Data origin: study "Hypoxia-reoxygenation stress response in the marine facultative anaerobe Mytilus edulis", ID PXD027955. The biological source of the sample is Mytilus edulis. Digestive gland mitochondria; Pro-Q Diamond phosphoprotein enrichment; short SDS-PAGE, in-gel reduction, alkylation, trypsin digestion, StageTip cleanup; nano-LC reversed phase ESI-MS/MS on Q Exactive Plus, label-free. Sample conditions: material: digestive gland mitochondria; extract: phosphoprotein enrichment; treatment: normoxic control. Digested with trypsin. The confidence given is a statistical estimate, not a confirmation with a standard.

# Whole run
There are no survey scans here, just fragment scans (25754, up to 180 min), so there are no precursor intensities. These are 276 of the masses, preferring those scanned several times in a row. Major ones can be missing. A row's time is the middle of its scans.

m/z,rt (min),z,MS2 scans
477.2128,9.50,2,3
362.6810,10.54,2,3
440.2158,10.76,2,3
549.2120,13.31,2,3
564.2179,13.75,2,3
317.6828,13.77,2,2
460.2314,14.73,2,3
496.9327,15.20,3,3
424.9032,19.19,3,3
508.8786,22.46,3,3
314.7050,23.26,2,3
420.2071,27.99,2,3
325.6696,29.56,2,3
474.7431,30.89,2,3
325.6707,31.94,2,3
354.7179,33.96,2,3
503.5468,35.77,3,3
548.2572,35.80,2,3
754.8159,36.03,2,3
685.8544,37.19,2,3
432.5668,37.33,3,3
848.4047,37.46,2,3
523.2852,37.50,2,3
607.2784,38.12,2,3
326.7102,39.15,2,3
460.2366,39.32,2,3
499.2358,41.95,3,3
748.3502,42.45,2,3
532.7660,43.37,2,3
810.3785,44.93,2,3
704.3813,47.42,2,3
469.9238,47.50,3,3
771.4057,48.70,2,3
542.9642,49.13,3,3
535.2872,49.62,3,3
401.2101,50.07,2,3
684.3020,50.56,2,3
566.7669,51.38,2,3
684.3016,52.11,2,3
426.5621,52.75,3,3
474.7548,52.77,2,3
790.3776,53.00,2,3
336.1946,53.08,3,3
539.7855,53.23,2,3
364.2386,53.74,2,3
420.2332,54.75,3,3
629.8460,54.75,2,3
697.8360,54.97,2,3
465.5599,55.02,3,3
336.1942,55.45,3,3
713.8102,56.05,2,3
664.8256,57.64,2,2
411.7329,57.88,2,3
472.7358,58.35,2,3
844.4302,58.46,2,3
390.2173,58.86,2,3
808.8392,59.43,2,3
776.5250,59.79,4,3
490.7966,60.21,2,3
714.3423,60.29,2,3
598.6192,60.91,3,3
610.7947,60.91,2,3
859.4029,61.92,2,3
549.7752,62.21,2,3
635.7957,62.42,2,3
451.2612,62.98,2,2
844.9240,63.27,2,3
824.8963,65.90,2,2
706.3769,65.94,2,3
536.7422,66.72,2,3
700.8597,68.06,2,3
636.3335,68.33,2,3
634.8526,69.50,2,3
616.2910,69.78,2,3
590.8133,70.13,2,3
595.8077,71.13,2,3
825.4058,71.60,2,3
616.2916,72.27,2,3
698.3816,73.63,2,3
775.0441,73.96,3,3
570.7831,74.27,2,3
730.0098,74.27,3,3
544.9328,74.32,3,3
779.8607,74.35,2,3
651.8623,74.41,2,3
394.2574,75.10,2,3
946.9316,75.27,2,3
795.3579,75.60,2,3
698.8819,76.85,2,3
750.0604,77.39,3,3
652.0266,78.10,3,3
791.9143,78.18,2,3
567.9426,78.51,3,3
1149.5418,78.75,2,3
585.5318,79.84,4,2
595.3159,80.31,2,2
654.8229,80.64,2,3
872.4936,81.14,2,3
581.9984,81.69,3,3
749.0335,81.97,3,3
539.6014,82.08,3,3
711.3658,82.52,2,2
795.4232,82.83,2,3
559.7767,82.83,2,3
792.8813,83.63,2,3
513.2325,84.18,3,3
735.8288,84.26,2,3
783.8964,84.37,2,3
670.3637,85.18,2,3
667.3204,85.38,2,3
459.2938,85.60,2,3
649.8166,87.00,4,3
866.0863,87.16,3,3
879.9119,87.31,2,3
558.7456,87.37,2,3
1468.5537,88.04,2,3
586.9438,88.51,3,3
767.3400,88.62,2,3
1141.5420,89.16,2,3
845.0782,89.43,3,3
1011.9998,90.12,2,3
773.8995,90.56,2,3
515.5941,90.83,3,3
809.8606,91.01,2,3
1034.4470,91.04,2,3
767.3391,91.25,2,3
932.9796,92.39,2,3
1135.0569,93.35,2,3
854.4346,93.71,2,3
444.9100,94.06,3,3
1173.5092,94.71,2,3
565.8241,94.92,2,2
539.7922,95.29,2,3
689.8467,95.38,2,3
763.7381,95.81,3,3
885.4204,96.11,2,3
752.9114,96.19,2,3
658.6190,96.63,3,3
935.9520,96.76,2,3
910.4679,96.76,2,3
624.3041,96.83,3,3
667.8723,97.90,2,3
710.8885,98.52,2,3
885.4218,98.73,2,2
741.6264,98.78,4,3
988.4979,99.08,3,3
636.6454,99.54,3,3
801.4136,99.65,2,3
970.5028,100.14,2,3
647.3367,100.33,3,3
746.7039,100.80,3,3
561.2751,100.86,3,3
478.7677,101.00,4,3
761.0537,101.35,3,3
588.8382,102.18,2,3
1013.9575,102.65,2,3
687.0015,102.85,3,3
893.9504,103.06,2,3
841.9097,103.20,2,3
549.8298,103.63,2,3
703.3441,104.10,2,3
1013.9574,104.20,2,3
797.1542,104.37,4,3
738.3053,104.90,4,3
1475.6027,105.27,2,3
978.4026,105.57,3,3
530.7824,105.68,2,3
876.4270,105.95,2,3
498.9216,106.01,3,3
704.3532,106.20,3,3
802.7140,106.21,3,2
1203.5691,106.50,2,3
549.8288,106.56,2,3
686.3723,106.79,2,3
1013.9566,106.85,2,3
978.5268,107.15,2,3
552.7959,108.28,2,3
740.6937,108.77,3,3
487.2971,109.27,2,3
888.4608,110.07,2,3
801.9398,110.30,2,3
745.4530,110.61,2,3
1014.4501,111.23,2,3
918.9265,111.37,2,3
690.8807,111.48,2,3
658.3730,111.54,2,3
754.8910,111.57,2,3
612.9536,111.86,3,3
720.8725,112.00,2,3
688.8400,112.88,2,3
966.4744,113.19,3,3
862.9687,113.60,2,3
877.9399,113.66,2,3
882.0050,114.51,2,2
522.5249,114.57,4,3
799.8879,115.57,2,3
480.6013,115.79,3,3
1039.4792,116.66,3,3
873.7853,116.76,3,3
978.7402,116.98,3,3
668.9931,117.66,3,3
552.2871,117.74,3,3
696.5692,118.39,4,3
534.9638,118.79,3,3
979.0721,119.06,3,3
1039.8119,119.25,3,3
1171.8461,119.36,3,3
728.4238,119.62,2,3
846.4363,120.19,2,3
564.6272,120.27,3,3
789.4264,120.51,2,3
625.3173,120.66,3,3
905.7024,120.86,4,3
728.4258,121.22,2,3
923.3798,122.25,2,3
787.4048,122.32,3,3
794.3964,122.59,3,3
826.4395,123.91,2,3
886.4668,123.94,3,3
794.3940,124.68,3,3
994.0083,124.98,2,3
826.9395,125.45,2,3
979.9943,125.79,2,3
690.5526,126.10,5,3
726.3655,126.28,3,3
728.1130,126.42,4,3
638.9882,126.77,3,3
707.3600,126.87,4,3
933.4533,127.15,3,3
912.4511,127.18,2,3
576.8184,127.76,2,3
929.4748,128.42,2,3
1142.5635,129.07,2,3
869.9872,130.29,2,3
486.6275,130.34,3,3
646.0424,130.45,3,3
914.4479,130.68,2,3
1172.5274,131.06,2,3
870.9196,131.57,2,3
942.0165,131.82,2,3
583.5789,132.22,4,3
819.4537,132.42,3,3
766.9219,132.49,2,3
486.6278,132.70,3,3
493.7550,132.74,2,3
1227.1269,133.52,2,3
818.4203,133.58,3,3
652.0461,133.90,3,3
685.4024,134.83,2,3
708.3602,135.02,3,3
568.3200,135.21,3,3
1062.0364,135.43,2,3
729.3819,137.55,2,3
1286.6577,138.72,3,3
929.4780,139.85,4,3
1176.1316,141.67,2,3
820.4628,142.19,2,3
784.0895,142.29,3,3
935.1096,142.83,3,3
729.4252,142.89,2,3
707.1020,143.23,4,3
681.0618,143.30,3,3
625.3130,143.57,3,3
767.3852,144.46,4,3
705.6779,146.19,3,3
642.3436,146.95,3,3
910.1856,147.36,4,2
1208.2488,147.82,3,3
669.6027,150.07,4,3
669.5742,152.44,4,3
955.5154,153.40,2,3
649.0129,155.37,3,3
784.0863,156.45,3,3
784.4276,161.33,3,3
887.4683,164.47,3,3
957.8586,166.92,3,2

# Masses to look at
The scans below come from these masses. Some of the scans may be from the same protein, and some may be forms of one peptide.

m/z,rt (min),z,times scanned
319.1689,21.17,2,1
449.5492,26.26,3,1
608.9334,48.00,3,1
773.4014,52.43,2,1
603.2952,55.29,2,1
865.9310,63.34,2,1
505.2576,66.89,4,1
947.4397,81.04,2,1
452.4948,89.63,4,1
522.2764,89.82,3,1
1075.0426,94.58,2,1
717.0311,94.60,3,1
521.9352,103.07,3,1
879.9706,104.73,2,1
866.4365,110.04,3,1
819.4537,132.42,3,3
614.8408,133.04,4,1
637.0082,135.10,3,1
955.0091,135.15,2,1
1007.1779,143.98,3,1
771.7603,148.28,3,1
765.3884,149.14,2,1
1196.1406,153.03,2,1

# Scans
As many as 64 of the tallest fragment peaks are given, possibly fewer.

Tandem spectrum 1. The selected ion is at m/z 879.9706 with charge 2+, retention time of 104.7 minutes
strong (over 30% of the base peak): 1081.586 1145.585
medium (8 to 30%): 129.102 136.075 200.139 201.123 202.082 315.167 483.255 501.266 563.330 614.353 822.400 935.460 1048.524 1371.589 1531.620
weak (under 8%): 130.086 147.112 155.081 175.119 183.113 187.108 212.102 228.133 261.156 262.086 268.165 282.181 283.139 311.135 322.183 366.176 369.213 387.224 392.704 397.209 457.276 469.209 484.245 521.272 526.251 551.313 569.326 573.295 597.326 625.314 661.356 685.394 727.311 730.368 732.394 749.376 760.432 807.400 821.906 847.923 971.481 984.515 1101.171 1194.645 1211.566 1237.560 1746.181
Explained peaks: 1145.59 y10, 1081.59 y10-CH4SO, 483.26 b5-H2O, 501.27 b5, 129.10 y1-H2O, 315.17 SNI internal, 614.35 b6, 201.12 b2, 1048.52 y9, 521.27 y4, 625.31 PGIEEV internal, 457.28 y4-CH4SO, 147.11 y1, 526.25 PGIEE internal, 183.11 b2-H2O, 730.37 y13++, 369.21 b4-H2O, 282.18 b3-H2O, 484.25 b5-NH3, 597.33 b6-NH3, 130.09 y1-NH3, 749.38 y6, 573.30 y10++, 397.21 PGIE internal, 268.17 IPG internal, 387.22 b4
Best candidate: LSVSNIPGIEEVNM[+15.9949]IK (confidence 98%)
Protein: Transcription factor BTF3 (MEDL_8644, A0A8S3Q9C1)

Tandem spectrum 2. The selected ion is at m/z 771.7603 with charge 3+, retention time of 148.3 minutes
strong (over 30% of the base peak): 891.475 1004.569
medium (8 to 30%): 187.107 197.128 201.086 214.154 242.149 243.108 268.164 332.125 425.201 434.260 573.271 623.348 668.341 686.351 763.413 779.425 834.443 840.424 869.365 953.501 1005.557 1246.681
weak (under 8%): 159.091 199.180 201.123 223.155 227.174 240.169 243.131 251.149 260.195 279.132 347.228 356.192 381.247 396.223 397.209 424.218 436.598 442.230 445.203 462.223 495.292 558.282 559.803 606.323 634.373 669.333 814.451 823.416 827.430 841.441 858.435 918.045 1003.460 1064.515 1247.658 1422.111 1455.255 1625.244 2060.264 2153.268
Explained peaks: 891.48 y9, 1004.57 y10, 425.20 b4-NH3, 686.35 b6, 214.15 a2, 840.42 b8, 953.50 b9, 434.26 y4, 242.15 b2, 763.41 y7, 668.34 b6-H2O, 573.27 b5, 834.44 y8, 201.09 AE internal, 268.16 LPG internal, 332.13 AEM internal, 199.18 IL-CO internal, 669.33 b6-NH3, 634.37 y6, 260.20 y2, 347.23 y3, 823.42 b8-NH3, 442.23 b4, 201.12 SL internal, 424.22 b4-H2O, 814.45 y16++, 1247.66 y12, 381.25 LPGI internal, 227.17 IL internal
Best candidate: QIAEMLPGILN[+0.9840]QLGAESLSSLK (confidence 45%); or QIAEMLPGILNQLGAESLSSLK picked at isotope +1 (confidence 35%); or QIAEMLPGILNQ[+0.9840]LGAESLSSLK (confidence 10%)
The extra dalton could be deamidation or an isotope peak.
Protein: Transcription factor BTF3 (MEDL_8644, A0A8S3Q9C1)

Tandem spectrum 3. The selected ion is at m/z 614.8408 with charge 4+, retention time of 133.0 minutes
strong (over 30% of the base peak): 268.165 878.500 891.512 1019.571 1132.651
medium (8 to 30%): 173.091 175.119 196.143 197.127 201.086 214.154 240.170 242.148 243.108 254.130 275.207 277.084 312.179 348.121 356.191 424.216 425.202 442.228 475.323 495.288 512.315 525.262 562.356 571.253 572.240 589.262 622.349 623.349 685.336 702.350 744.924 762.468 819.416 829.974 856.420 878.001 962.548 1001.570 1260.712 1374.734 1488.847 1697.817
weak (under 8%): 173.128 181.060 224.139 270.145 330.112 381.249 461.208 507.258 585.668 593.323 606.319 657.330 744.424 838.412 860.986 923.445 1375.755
Explained peaks: 1019.57 y10, 878.50 y17++ 13C, 1132.65 y11, 268.17 LPG internal, 891.51 y8, 571.25 b5-H2O, 589.26 b5, 562.36 y5, 762.47 y7, 878.00 y17++, 442.23 b4, 348.12 AEM[+15.9949] internal, 243.11 NQ internal, 356.19 LNQ internal, 1260.71 y12, 572.24 b5-NH3, 275.21 y2, 623.35 PGILNQ internal, 962.55 y9, 242.15 b2, 425.20 b4-NH3, 702.35 b6, 856.42 b8, 214.15 a2, 424.22 b4-H2O, 525.26 b5-CH4SO, 201.09 AE internal, 495.29 PGILN internal, 622.35 y12-NH3++, 277.08 EM[+15.9949] internal, 173.09 AE-CO internal, 475.32 y4, 744.92 y14++ 13C, 381.25 LPGI internal, 838.41 b8-H2O, 461.21 IAEM[+15.9949] internal, 744.42 y14++, 585.67 y17+++, 330.11 AEM[+15.9949]-H2O internal, 224.14 b2-H2O
Best candidate: QIAEM[+15.9949]LPGILNQLGAESLSSLKK (confidence 99%)
Protein: Transcription factor BTF3 (MEDL_8644, A0A8S3Q9C1)

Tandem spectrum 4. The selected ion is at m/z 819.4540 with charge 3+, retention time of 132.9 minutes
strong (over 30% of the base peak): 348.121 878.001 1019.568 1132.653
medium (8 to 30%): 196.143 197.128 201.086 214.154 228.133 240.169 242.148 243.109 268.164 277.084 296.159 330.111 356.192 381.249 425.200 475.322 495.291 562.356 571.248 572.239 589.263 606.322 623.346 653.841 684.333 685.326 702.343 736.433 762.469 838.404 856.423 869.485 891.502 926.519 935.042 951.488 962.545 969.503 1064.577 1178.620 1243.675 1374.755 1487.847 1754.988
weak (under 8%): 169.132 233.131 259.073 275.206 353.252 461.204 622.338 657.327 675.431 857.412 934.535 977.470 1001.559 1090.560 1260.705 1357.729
The same neutral mass as scan 3, at another charge and at about the same time. Recurring here: scan 3's y5, y7, y8, y9, y10, y11, y12 and y17++.
Explained peaks: 1019.57 y10, 878.00 y17++, 1132.65 y11, 348.12 AEM[+15.9949] internal, 214.15 a2, 1374.76 y13, 951.49 b9-H2O, 891.50 y8, 1487.85 y14, 762.47 y7, 268.16 LPG internal, 572.24 b5-NH3, 969.50 b9, 838.40 b8-H2O, 623.35 PGILNQ internal, 1754.99 y17, 962.55 y9, 201.09 AE internal, 684.33 b6-H2O, 562.36 y5, 277.08 EM[+15.9949] internal, 242.15 b2, 702.34 b6, 685.33 b6-NH3, 356.19 LNQ internal, 1243.68 y12-NH3, 571.25 b5-H2O, 243.11 NQ internal, 495.29 PGILN internal, 856.42 b8, 869.49 y17-NH3++, 330.11 AEM[+15.9949]-H2O internal, 589.26 b5, 425.20 b4-NH3, 296.16 b3-NH3, 228.13 LN internal, 1178.62 b11-H2O, 381.25 LPGI internal, 935.04 y18++ 13C, 1064.58 b10-H2O, 475.32 y4, 1260.71 y12, 1357.73 y13-NH3, 461.20 IAEM[+15.9949] internal, 1001.56 y10-H2O, 934.54 y18++, 622.34 y12-NH3++, 275.21 y2, 675.43 y6, 259.07 EM[+15.9949]-H2O internal
Best candidate: QIAEM[+15.9949]LPGILNQLGAESLSSLKK (confidence 99%)
Protein: Transcription factor BTF3 (MEDL_8644, A0A8S3Q9C1)

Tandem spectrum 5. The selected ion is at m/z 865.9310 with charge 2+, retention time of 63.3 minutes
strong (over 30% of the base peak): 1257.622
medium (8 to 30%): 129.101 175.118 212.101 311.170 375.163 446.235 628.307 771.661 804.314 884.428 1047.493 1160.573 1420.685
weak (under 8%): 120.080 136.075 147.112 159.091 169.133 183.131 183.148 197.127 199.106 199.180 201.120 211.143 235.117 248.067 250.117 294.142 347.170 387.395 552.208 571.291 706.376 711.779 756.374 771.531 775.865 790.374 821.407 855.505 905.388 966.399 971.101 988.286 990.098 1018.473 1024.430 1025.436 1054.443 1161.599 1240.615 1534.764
Explained peaks: 1257.62 y11, 1047.49 y9, 212.10 PN internal, 884.43 y8, 375.16 PNY internal, 311.17 b3, 1420.69 y12, 628.31 y6, 175.12 y1, 1160.57 b10, 756.37 y7, 571.29 b5, 197.13 b2, 1240.62 y11-NH3, 136.08 Imm-Y, 211.14 PL internal, 183.15 PL-CO internal, 169.13 a2, 294.14 b3-NH3
Best candidate: VPNYPLYQQGGPQNR (confidence 99%)
Protein: Large ribosomal subunit protein uL23m (MEDL_12144, A0A8S3QQV5)

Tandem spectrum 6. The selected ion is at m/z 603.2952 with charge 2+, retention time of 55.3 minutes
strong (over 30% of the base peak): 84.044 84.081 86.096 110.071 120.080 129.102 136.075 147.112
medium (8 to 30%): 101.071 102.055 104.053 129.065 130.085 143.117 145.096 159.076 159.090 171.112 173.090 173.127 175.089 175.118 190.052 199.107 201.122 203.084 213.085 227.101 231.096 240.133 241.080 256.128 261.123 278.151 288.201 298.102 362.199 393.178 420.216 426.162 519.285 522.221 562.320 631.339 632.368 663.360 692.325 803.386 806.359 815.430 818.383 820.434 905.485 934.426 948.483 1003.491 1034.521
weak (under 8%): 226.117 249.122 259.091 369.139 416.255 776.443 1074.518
Explained peaks: 86.10 Imm-L/I, 129.10 y1-H2O, 84.08 Imm-K-NH3, 147.11 y1, 84.04 Imm-E-H2O, 102.06 Imm-E, 130.09 y1-NH3, 278.15 y2, 104.05 Imm-M, 171.11 b2, 806.36 y7, 522.22 y4, 692.33 y6, 934.43 y9, 393.18 y3, 261.12 y2-NH3, 143.12 a2
Best candidate: LGTGANGIEDMK (confidence 99%)
Protein: non-specific serine/threonine protein kinase (MEDL_26216, A0A8S3RZG8)
Probably mixed in: TAEELTSLSQK/2 at m/z 603.81, with 173.09 b2, 362.20 y3, 562.32 y5, 663.36 y6, 776.44 y7, 905.49 y8

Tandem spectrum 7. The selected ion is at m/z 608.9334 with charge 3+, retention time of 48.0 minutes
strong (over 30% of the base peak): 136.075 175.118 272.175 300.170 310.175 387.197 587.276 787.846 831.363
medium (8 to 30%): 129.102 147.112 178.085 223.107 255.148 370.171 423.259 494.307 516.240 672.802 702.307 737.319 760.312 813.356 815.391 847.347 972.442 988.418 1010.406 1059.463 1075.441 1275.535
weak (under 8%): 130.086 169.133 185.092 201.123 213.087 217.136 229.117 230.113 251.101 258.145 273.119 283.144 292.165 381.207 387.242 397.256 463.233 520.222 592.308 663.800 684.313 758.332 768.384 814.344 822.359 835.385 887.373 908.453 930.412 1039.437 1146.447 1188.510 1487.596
Explained peaks: 136.08 Imm-Y, 831.36 y14++, 587.28 y5, 387.20 y3, 787.85 y13++, 175.12 y1, 223.11 a2, 370.17 y3-NH3, 702.31 y6, 815.39 y7, 737.32 y12++, 672.80 y11++, 516.24 y4, 1059.46 y9, 1010.41 b8, 663.80 y11-H2O++, 822.36 y14-H2O++, 251.10 b2, 273.12 y2-NH3, 930.41 y8, 213.09 PD internal, 201.12 DL-CO internal, 229.12 DL internal, 185.09 PD-CO internal
Best candidate: YSTEEREDLDAEPDR (confidence 99%)
Protein: Sodium/glucose cotransporter 4 (MEDL_7989, A0A8S3QBX6)

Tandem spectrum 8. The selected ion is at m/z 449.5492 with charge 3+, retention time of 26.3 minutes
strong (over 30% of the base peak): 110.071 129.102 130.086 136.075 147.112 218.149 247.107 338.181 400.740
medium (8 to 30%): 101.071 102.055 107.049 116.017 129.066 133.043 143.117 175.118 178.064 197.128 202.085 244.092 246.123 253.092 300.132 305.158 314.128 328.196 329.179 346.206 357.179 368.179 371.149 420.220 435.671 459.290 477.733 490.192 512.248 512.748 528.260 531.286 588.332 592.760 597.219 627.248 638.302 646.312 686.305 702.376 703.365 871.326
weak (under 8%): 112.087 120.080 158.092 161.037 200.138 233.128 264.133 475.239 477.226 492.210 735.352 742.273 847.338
Explained peaks: 136.08 Imm-Y, 110.07 Imm-H, 129.10 y1-H2O, 147.11 y1, 130.09 y1-NH3, 218.15 y2, 420.22 y7++, 490.19 b4-H2O, 101.07 a1, 702.38 y6, 435.67 b7-H2O++, 329.18 y3-NH3, 459.29 y4, 477.73 y8++, 528.26 y9++, 314.13 b5-H2O++, 371.15 b6-H2O++, 253.09 DH internal, 588.33 y5, 346.21 y3, 871.33 b7-NH3, 102.06 Imm-E, 328.20 y3-H2O, 244.09 NE internal, 627.25 b5-H2O, 200.14 y2-H2O, 742.27 b6-NH3, 264.13 a2, 492.21 b8-H2O++
Best candidate: QYTDHNELQAK (confidence 99%)
Protein: Uncharacterized protein (MEDL_15367, A0A8S3QVE1)

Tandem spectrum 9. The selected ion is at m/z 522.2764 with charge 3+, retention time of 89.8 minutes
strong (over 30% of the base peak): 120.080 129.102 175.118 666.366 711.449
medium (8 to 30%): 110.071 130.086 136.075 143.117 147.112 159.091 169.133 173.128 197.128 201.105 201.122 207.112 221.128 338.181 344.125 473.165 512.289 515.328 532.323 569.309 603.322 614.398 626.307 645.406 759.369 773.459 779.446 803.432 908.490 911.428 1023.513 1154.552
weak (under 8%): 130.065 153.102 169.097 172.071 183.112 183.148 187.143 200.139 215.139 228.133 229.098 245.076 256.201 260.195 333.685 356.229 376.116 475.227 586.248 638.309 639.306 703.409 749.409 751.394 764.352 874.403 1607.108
Explained peaks: 666.37 y6, 175.12 y1, 344.13 PMD internal, 473.17 PMDE internal, 201.12 b2, 110.07 Imm-H, 173.13 a2, 569.31 y5, 1023.51 y9, 908.49 y8, 626.31 y11++, 1154.55 y10, 338.18 SHI internal, 779.45 y7, 512.29 y4, 333.69 y6++, 639.31 b12++, 183.11 b2-H2O, 376.12 MDE internal, 586.25 PMDEL internal
Best candidate: ISLPMDELPGSHIR (confidence 99%)
Protein: DOCK3 (MEDL_32974, A0A8S3SFP6)

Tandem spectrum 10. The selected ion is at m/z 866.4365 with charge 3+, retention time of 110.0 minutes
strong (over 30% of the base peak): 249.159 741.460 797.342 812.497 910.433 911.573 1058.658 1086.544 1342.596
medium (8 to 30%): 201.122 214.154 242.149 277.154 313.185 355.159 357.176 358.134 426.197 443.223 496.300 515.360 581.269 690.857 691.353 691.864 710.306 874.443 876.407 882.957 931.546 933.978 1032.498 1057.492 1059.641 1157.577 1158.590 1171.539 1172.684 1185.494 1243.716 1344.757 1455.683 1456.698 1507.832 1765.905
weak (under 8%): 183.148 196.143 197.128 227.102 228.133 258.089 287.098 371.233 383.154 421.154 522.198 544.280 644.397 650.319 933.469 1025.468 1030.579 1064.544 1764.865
Explained peaks: 812.50 y7, 741.46 y6, 911.57 y8, 1172.68 y10, 1243.72 y11, 1344.76 y12, 882.96 y15++, 515.36 y4, 1507.83 y13, 358.13 b4, 874.44 y15-NH3++, 933.98 y16++ 13C, 933.47 y16++, 371.23 y6++, 421.15 PC[+57.0215]Y internal, 644.40 y5, 522.20 TPC[+57.0215]Y internal, 1025.47 b10-CH4SO, 287.10 DNG internal
Best candidate: ADNGLLM[+15.9949]TPC[+57.0215]YTANFVAPEVLKR picked at isotope +1 (confidence 98%)
Protein: non-specific serine/threonine protein kinase (MEDL_26216, A0A8S3RZG8)

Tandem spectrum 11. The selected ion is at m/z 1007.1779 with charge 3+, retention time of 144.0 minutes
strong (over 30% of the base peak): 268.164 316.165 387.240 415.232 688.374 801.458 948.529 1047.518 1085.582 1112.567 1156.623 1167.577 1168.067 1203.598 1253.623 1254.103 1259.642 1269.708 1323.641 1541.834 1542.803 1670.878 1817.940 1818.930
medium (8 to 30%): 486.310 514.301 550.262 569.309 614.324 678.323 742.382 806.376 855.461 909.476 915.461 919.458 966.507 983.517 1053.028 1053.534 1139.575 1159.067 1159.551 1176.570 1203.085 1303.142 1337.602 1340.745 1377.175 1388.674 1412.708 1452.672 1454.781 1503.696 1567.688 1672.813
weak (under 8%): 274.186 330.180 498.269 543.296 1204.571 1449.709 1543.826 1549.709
Explained peaks: 1156.62 y10, 316.17 PAF internal, 415.23 b4, 1085.58 y9, 948.53 y8, 801.46 y7, 387.24 a4, 688.37 y6, 1253.62 y23++, 1818.93 y16 13C, 1541.83 y14, 1817.94 y16, 1269.71 y11, 268.16 b3, 1167.58 y21++, 1670.88 y15, 1340.75 y12, 1454.78 y13, 1053.53 y18++ 13C, 1203.09 y22++, 514.30 b5, 1139.58 y10-NH3, 909.48 y16++, 1303.14 y24++, 614.32 y5-NH3, 486.31 a5, 1053.03 y18++, 1159.07 y21-NH3++, 915.46 b10, 543.30 y9++
Best candidate: VPAFVTAGGDC[+71.0371]IFESNAIAHFLGNTQLR (confidence 75%)
Protein: Elongation factor 1-gamma (MEDL_43328, A0A8S3TL22), if the peptide is right

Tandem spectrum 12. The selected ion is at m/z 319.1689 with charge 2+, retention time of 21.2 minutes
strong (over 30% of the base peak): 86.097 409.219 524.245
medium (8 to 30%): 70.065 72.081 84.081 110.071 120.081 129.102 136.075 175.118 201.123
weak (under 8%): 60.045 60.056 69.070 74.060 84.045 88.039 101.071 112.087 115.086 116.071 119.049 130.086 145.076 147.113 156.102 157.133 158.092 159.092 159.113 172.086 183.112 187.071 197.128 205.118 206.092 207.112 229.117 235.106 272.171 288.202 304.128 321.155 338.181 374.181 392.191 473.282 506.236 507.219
Explained peaks: no assignments
Best candidate: not identified

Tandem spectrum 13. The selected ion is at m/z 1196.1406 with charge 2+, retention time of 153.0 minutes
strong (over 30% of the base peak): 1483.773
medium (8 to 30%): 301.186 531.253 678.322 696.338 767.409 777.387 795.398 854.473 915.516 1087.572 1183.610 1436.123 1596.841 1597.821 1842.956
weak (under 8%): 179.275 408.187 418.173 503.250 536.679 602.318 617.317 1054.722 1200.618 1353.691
Explained peaks: 1483.77 y14, 1596.84 y15, 1183.61 y12-NH3, 678.32 b7-H2O, 915.52 y9, 1087.57 y11, 795.40 b8, 696.34 b7, 777.39 b8-H2O, 767.41 a8, 301.19 y3, 531.25 b6-H2O, 503.25 y5, 602.32 y6, 418.17 b5-H2O
Best candidate: SGAGYLFVLPWLGDSLLVSDGPK (confidence 90%)
Protein: CYP4B1 (MEDL_52307, A0A8S3UFK1)

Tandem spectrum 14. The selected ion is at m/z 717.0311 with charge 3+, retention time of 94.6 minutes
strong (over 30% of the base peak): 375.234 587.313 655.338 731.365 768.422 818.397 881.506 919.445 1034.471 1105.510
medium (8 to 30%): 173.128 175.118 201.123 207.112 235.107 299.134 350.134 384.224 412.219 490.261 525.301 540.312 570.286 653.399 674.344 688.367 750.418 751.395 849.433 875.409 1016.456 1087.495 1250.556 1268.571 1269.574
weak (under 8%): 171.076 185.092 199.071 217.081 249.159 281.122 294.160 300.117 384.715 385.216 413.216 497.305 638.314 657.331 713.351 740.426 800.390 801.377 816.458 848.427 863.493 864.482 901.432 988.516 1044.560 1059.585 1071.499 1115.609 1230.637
Explained peaks: 731.37 y7, 818.40 y8, 768.42 b7, 587.31 y5, 919.45 y9, 375.23 y3, 1034.47 y10, 881.51 b8, 655.34 b6, 1105.51 y11, 674.34 y6, 412.22 PSNI internal, 1269.57 y12 13C, 1268.57 y12, 299.13 PSN internal, 525.30 PSNIL internal, 201.12 a2, 1087.50 y11-H2O, 175.12 y1, 1016.46 y10-H2O, 1250.56 y12-H2O, 490.26 y4, 570.29 y5-NH3, 751.40 b7-NH3, 350.13 YAD internal, 207.11 YA-CO internal, 750.42 b7-H2O, 688.37 PSNILY internal, 235.11 YA internal, 864.48 b8-NH3, 638.31 b6-NH3, 1044.56 b9, 800.39 y8-H2O, 217.08 DT internal, 1115.61 b10, 300.12 SPD internal, 1230.64 b11, 740.43 a7, 713.35 y7-H2O, 901.43 y9-H2O, 863.49 b8-H2O, 199.07 DT-H2O internal, 801.38 y8-NH3, 294.16 y5++, 185.09 PS internal, 384.72 b7++, 281.12 PSN-H2O internal
Best candidate: DLKPSNILYADTSGSPDSLR (confidence 99%)
Protein: non-specific serine/threonine protein kinase (MEDL_26216, A0A8S3RZG8)

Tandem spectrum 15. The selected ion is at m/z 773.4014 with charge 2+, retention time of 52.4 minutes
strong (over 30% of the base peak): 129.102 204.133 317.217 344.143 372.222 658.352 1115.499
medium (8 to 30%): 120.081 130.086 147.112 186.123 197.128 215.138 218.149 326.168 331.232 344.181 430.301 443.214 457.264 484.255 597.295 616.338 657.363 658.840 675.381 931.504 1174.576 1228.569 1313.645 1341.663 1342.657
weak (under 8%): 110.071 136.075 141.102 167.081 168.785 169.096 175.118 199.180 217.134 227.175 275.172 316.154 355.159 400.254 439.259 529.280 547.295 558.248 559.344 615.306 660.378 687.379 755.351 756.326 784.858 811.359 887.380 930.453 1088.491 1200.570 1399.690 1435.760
Explained peaks: 204.13 y2, 129.10 y1-H2O, 372.22 y4, 147.11 y1, 120.08 Imm-F, 130.09 y1-NH3, 931.50 y9, 616.34 y6, 1174.58 b10, 1342.66 b12, 597.30 b5-H2O, 186.12 y2-H2O, 930.45 b8, 615.31 b5, 1399.69 b13, 275.17 y3, 355.16 b3-NH3, 687.38 y7
Best candidate: KNEKDPFAPFPAGK (confidence 90%)
Protein: Elongation factor 1-gamma (MEDL_43328, A0A8S3TL22)

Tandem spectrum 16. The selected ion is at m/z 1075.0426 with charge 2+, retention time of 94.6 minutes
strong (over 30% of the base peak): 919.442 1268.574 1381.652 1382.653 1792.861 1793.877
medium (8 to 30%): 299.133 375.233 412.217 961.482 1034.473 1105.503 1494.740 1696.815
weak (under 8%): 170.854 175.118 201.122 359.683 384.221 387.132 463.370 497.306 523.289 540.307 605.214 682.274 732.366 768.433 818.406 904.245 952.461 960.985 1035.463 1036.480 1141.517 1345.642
The same neutral mass as scan 14, at another charge and at about the same time. Shared peaks include that scan's b7, y1, y3, y8, y9, y10, y11 and y12.
Explained peaks: 1793.88 y17 13C, 1792.86 y17, 1268.57 y12, 1382.65 y13 13C, 1381.65 y13, 919.44 y9, 1105.50 y11, 375.23 y3, 1034.47 y10, 412.22 PSNI internal, 299.13 PSN internal, 1494.74 y14, 960.99 y18++, 818.41 y8, 201.12 a2, 175.12 y1, 768.43 b7, 523.29 b5-H2O, 952.46 y18-NH3++
Best candidate: DLKPSNILYADTSGSPDSLR (confidence 99%)
Protein: non-specific serine/threonine protein kinase (MEDL_26216, A0A8S3RZG8)

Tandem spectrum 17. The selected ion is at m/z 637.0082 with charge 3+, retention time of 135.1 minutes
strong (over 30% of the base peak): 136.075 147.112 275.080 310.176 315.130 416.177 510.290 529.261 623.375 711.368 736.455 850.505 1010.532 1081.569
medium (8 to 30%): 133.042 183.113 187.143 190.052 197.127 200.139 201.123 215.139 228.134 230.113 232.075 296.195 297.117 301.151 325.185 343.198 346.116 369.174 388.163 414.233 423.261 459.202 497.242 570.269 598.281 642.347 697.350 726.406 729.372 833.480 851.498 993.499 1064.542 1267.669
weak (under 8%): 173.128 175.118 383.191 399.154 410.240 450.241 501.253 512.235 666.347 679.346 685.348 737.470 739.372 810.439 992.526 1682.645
Explained peaks: 510.29 y4, 623.38 y5, 1081.57 y9, 1010.53 y8, 529.26 b5, 850.51 y7, 310.18 y2, 711.37 b7-H2O, 136.08 Imm-Y, 736.46 y6, 275.08 C[+57.0215]N internal, 416.18 TQAD internal, 147.11 y1, 315.13 QAD internal, 230.11 TQ internal, 201.12 IS internal, 423.26 y3, 325.19 b3-H2O, 388.16 C[+57.0215]NL internal, 215.14 b2, 187.14 a2, 993.50 y8-NH3, 833.48 y7-NH3, 729.37 b7, 232.08 AC[+57.0215] internal, 197.13 b2-H2O, 642.35 b6, 183.11 IS-H2O internal, 200.14 NL-CO internal, 414.23 b4, 346.12 AC[+57.0215]N internal, 343.20 b3, 228.13 NL internal, 1064.54 y9-NH3, 133.04 Imm-C(cam), 1267.67 y11, 459.20 AC[+57.0215]NL internal, 301.15 TQA internal, 512.24 b5-NH3, 810.44 b8-H2O, 992.53 y8-H2O, 173.13 IS-CO internal
Best candidate: ITQADISVAC[+57.0215]NLLSLYK (confidence 99%)
Protein: Elongation factor 1-gamma (MEDL_43328, A0A8S3TL22)

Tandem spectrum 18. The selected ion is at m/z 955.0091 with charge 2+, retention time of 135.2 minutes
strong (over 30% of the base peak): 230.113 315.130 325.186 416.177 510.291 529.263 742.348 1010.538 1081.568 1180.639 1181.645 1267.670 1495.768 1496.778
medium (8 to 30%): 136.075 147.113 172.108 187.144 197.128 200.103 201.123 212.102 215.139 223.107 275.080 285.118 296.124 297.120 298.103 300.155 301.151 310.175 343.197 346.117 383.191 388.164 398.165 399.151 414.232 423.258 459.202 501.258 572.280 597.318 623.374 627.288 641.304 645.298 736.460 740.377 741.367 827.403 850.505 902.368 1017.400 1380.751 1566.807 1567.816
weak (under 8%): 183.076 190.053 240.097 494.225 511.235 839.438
The same neutral mass as scan 17, in a different charge state and at about the same time. Shared peaks include that scan's y3, y4, y5, y6, y7, y8, y9 and y11.
Explained peaks: 1267.67 y11, 1081.57 y9, 510.29 y4, 315.13 QAD internal, 416.18 TQAD internal, 1496.78 y13 13C, 1181.65 y10 13C, 529.26 b5, 1010.54 y8, 325.19 b3-H2O, 230.11 TQ internal, 1495.77 y13, 1180.64 y10, 1567.82 y14 13C, 310.18 y2, 1380.75 y12, 623.37 y5, 1566.81 y14, 197.13 b2-H2O, 301.15 TQA internal, 850.51 y7, 136.08 Imm-Y, 200.10 QA internal, 423.26 y3, 414.23 b4, 343.20 b3, 201.12 IS internal, 215.14 b2, 388.16 C[+57.0215]NL internal, 459.20 AC[+57.0215]NL internal, 346.12 AC[+57.0215]N internal, 300.16 ADI internal, 147.11 y1, 187.14 a2, 212.10 TQ-H2O internal, 736.46 y6, 275.08 C[+57.0215]N internal, 172.11 QA-CO internal
Best candidate: ITQADISVAC[+57.0215]NLLSLYK (confidence 99%)
Protein: Elongation factor 1-gamma (MEDL_43328, A0A8S3TL22)

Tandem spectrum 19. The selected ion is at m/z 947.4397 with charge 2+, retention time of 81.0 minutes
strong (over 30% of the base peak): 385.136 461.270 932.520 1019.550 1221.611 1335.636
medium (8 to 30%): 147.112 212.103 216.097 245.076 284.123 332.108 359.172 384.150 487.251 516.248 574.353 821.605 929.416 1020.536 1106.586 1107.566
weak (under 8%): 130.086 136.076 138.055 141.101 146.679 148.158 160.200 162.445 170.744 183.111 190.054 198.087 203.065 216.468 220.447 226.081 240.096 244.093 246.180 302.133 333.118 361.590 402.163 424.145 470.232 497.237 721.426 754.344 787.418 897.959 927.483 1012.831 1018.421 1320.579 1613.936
Explained peaks: 932.52 y8, 461.27 y4, 1019.55 y9, 1221.61 y11, 1335.64 y12, 1106.59 y10, 216.10 SQ internal, 574.35 y5, 359.17 PNF internal, 284.12 b3-H2O, 332.11 SDE internal, 245.08 DE internal, 212.10 PN internal, 147.11 y1, 302.13 b3, 721.43 y6, 198.09 SQ-H2O internal, 246.18 y2, 203.07 SD internal, 130.09 y1-NH3
Best candidate: VSDEQNDSSPNFLSQVK (confidence 99%)
Protein: Uncharacterized protein (MEDL_15367, A0A8S3QVE1)

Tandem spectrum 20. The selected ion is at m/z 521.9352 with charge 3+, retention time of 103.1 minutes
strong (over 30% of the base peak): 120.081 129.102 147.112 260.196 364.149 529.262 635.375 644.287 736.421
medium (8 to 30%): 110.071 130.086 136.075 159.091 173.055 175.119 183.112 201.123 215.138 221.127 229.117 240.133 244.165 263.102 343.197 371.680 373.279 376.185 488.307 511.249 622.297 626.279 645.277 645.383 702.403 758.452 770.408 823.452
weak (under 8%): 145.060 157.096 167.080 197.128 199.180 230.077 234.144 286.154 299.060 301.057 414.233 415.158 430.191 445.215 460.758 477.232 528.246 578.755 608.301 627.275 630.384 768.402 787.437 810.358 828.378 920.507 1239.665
Explained peaks: 644.29 b6, 129.10 y1-H2O, 529.26 b5, 364.15 TFD internal, 147.11 y1, 635.38 y5, 736.42 y6, 120.08 Imm-F, 260.20 y2, 201.12 DL-CO internal, 130.09 y1-NH3, 488.31 y4, 511.25 b5-H2O, 229.12 DL internal, 626.28 b6-H2O, 376.19 FDL internal, 373.28 y3, 823.45 y7, 263.10 FD internal, 343.20 KVD internal, 173.06 b2, 810.36 b8-H2O, 145.06 a2, 828.38 b8, 460.76 y8++, 430.19 b4, 477.23 TFDL internal, 920.51 y8, 414.23 GEKV internal
Best candidate: DGEKVDPSTFDLLK (confidence 99%)
Protein: non-specific serine/threonine protein kinase (MEDL_26216, A0A8S3RZG8)

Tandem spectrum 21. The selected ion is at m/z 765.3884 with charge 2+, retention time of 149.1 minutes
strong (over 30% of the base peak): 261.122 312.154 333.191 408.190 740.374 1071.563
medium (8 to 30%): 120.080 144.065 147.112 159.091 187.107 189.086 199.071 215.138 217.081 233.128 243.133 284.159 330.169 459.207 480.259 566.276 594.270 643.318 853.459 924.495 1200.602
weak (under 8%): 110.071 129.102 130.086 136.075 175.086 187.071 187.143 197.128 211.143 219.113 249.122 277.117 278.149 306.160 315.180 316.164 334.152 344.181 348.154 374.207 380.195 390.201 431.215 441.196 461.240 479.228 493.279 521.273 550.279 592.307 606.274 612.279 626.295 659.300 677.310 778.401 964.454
Explained peaks: 740.37 y5, 312.15 b3-H2O, 333.19 y2, 408.19 PYF internal, 1071.56 y8, 261.12 PY internal, 480.26 y3, 217.08 b2, 924.50 y7, 199.07 b2-H2O, 243.13 LE internal, 853.46 y6, 120.08 Imm-F, 233.13 PY-CO internal, 189.09 a2, 1200.60 y9, 215.14 TL internal, 459.21 b4, 147.11 y1, 594.27 PYFW internal, 643.32 y4, 159.09 Imm-W, 348.15 EFA internal, 219.11 FA internal, 187.14 TL-CO internal, 129.10 y1-H2O, 306.16 FW-CO internal, 334.15 FW internal, 130.09 y1-NH3, 136.08 Imm-Y, 374.21 LPY internal, 521.27 LPYF internal, 677.31 b6, 277.12 EF internal, 249.12 EF-CO internal, 315.18 y2-H2O, 659.30 b6-H2O, 316.16 y2-NH3, 390.20 LEF internal, 626.30 y4-NH3, 461.24 LEFA internal, 441.20 b4-H2O, 197.13 TL-H2O internal, 431.22 a4, 606.27 b5, 344.18 TLE internal, 211.14 LP internal
Best candidate: DTLEFALPYFWK (confidence 99%)
Protein: Elongation factor 1-gamma (MEDL_43328, A0A8S3TL22)

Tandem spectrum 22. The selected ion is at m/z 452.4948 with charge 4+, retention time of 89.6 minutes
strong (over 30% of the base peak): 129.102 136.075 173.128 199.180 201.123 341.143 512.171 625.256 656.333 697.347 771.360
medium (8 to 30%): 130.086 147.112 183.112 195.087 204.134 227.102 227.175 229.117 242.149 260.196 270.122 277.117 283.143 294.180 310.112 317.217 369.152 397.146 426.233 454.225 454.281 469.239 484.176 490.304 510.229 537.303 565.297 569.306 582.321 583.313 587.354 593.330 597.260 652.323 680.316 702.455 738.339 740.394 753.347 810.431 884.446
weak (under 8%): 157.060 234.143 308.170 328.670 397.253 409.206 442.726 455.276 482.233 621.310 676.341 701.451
Explained peaks: 771.36 y7, 201.12 a2, 656.33 y6, 697.35 b6, 129.10 y1-H2O, 199.18 IL-CO internal, 341.14 PEN internal, 884.45 y8, 454.28 y4, 397.15 SDGH internal, 810.43 b7, 680.32 b6-NH3, 583.31 b5, 229.12 b2, 569.31 y5, 147.11 y1, 469.24 KPEN internal, 454.23 PENI internal, 753.35 y7-H2O, 195.09 GH internal, 565.30 b5-H2O, 227.10 PE internal, 227.18 IL internal, 260.20 y2, 310.11 DGH internal, 130.09 y1-NH3, 442.73 y8++, 328.67 y6++, 308.17 GHI internal, 397.25 y3
Best candidate: DLKPENILLDSDGHIK (confidence 99%)
Protein: non-specific serine/threonine protein kinase (MEDL_26216, A0A8S3RZG8)

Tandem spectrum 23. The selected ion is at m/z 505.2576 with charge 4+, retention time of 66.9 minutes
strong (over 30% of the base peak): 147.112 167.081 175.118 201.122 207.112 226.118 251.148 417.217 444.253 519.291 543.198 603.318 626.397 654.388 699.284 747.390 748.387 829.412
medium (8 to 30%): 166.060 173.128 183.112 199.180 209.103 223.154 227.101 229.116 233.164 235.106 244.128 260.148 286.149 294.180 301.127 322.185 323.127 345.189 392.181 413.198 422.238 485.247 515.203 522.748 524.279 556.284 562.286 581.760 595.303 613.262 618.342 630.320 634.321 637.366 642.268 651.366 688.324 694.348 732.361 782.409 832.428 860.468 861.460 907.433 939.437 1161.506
Explained peaks: 829.41 y7, 603.32 y5, 207.11 a2, 175.12 y1, 417.22 y3, 235.11 b2, 322.19 LHA internal, 732.36 y6, 556.28 b5, 485.25 b4, 595.30 b10++, 286.15 y2-NH3, 392.18 YLD internal, 832.43 b7, 413.20 PEVS internal
Best candidate: SFLHAYLDKNPEVSNQR (confidence 99%)
Protein: Uncharacterized protein (MEDL_15367, A0A8S3QVE1)

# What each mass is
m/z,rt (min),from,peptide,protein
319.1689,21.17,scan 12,unknown,-
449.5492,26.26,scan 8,QYTDHNELQAK,Uncharacterized protein (A0A8S3QVE1)
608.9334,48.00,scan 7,YSTEEREDLDAEPDR,Sodium/glucose cotransporter 4 (A0A8S3QBX6)
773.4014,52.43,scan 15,KNEKDPFAPFPAGK,Elongation factor 1-gamma (A0A8S3TL22)
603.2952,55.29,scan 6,LGTGANGIEDMK,non-specific serine/threonine protein kinase (A0A8S3RZG8)
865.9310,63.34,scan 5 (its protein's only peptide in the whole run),VPNYPLYQQGGPQNR,Large ribosomal subunit protein uL23m (A0A8S3QQV5) (rests on one peptide)
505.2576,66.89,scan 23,SFLHAYLDKNPEVSNQR,Uncharacterized protein (A0A8S3QVE1)
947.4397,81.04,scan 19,VSDEQNDSSPNFLSQVK,Uncharacterized protein (A0A8S3QVE1)
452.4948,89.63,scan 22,DLKPENILLDSDGHIK,non-specific serine/threonine protein kinase (A0A8S3RZG8)
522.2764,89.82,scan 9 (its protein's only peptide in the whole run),ISLPMDELPGSHIR,DOCK3 (A0A8S3SFP6) (rests on one peptide)
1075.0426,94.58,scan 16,DLKPSNILYADTSGSPDSLR,non-specific serine/threonine protein kinase (A0A8S3RZG8)
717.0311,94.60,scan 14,DLKPSNILYADTSGSPDSLR,non-specific serine/threonine protein kinase (A0A8S3RZG8)
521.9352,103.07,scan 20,DGEKVDPSTFDLLK,non-specific serine/threonine protein kinase (A0A8S3RZG8)
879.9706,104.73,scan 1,LSVSNIPGIEEVNM[+15.9949]IK,Transcription factor BTF3 (A0A8S3Q9C1)
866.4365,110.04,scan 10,ADNGLLM[+15.9949]TPC[+57.0215]YTANFVAPEVLKR picked at isotope +1,non-specific serine/threonine protein kinase (A0A8S3RZG8)
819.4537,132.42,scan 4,QIAEM[+15.9949]LPGILNQLGAESLSSLKK,Transcription factor BTF3 (A0A8S3Q9C1)
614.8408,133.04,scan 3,QIAEM[+15.9949]LPGILNQLGAESLSSLKK,Transcription factor BTF3 (A0A8S3Q9C1)
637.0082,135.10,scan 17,ITQADISVAC[+57.0215]NLLSLYK,Elongation factor 1-gamma (A0A8S3TL22)
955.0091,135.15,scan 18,ITQADISVAC[+57.0215]NLLSLYK,Elongation factor 1-gamma (A0A8S3TL22)
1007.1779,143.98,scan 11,VPAFVTAGGDC[+71.0371]IFESNAIAHFLGNTQLR (uncertain),"Elongation factor 1-gamma (A0A8S3TL22), if the peptide is right"
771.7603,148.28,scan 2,QIAEMLPGILN[+0.9840]QLGAESLSSLK (uncertain),Transcription factor BTF3 (A0A8S3Q9C1)
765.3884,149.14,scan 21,DTLEFALPYFWK,Elongation factor 1-gamma (A0A8S3TL22)
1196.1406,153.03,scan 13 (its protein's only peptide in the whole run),SGAGYLFVLPWLGDSLLVSDGPK,CYP4B1 (A0A8S3UFK1) (rests on one peptide)

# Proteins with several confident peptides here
- Scans 1, 2, 3 and 4: 3 peptides of Transcription factor BTF3 (MEDL_8644, A0A8S3Q9C1). These scans cover residues 70-85 and 117-139 of its 179 residues.
- Scans 6, 10, 14, 16, 20 and 22: 5 peptides of non-specific serine/threonine protein kinase (MEDL_26216, A0A8S3RZG8). These scans cover residues 50-63, 184-199, 302-313, 516-535 and 547-569 of its 656 residues.
- Scans 8, 19 and 23: 3 peptides of Uncharacterized protein (MEDL_15367, A0A8S3QVE1). These scans cover residues 60-70, 131-147 and 234-250 of its 343 residues.
- Scans 15, 17, 18 and 21: 3 peptides of Elongation factor 1-gamma (MEDL_43328, A0A8S3TL22). These scans cover residues 153-169, 261-274 and 288-299 of its 408 residues. Scan 11 may belong here too.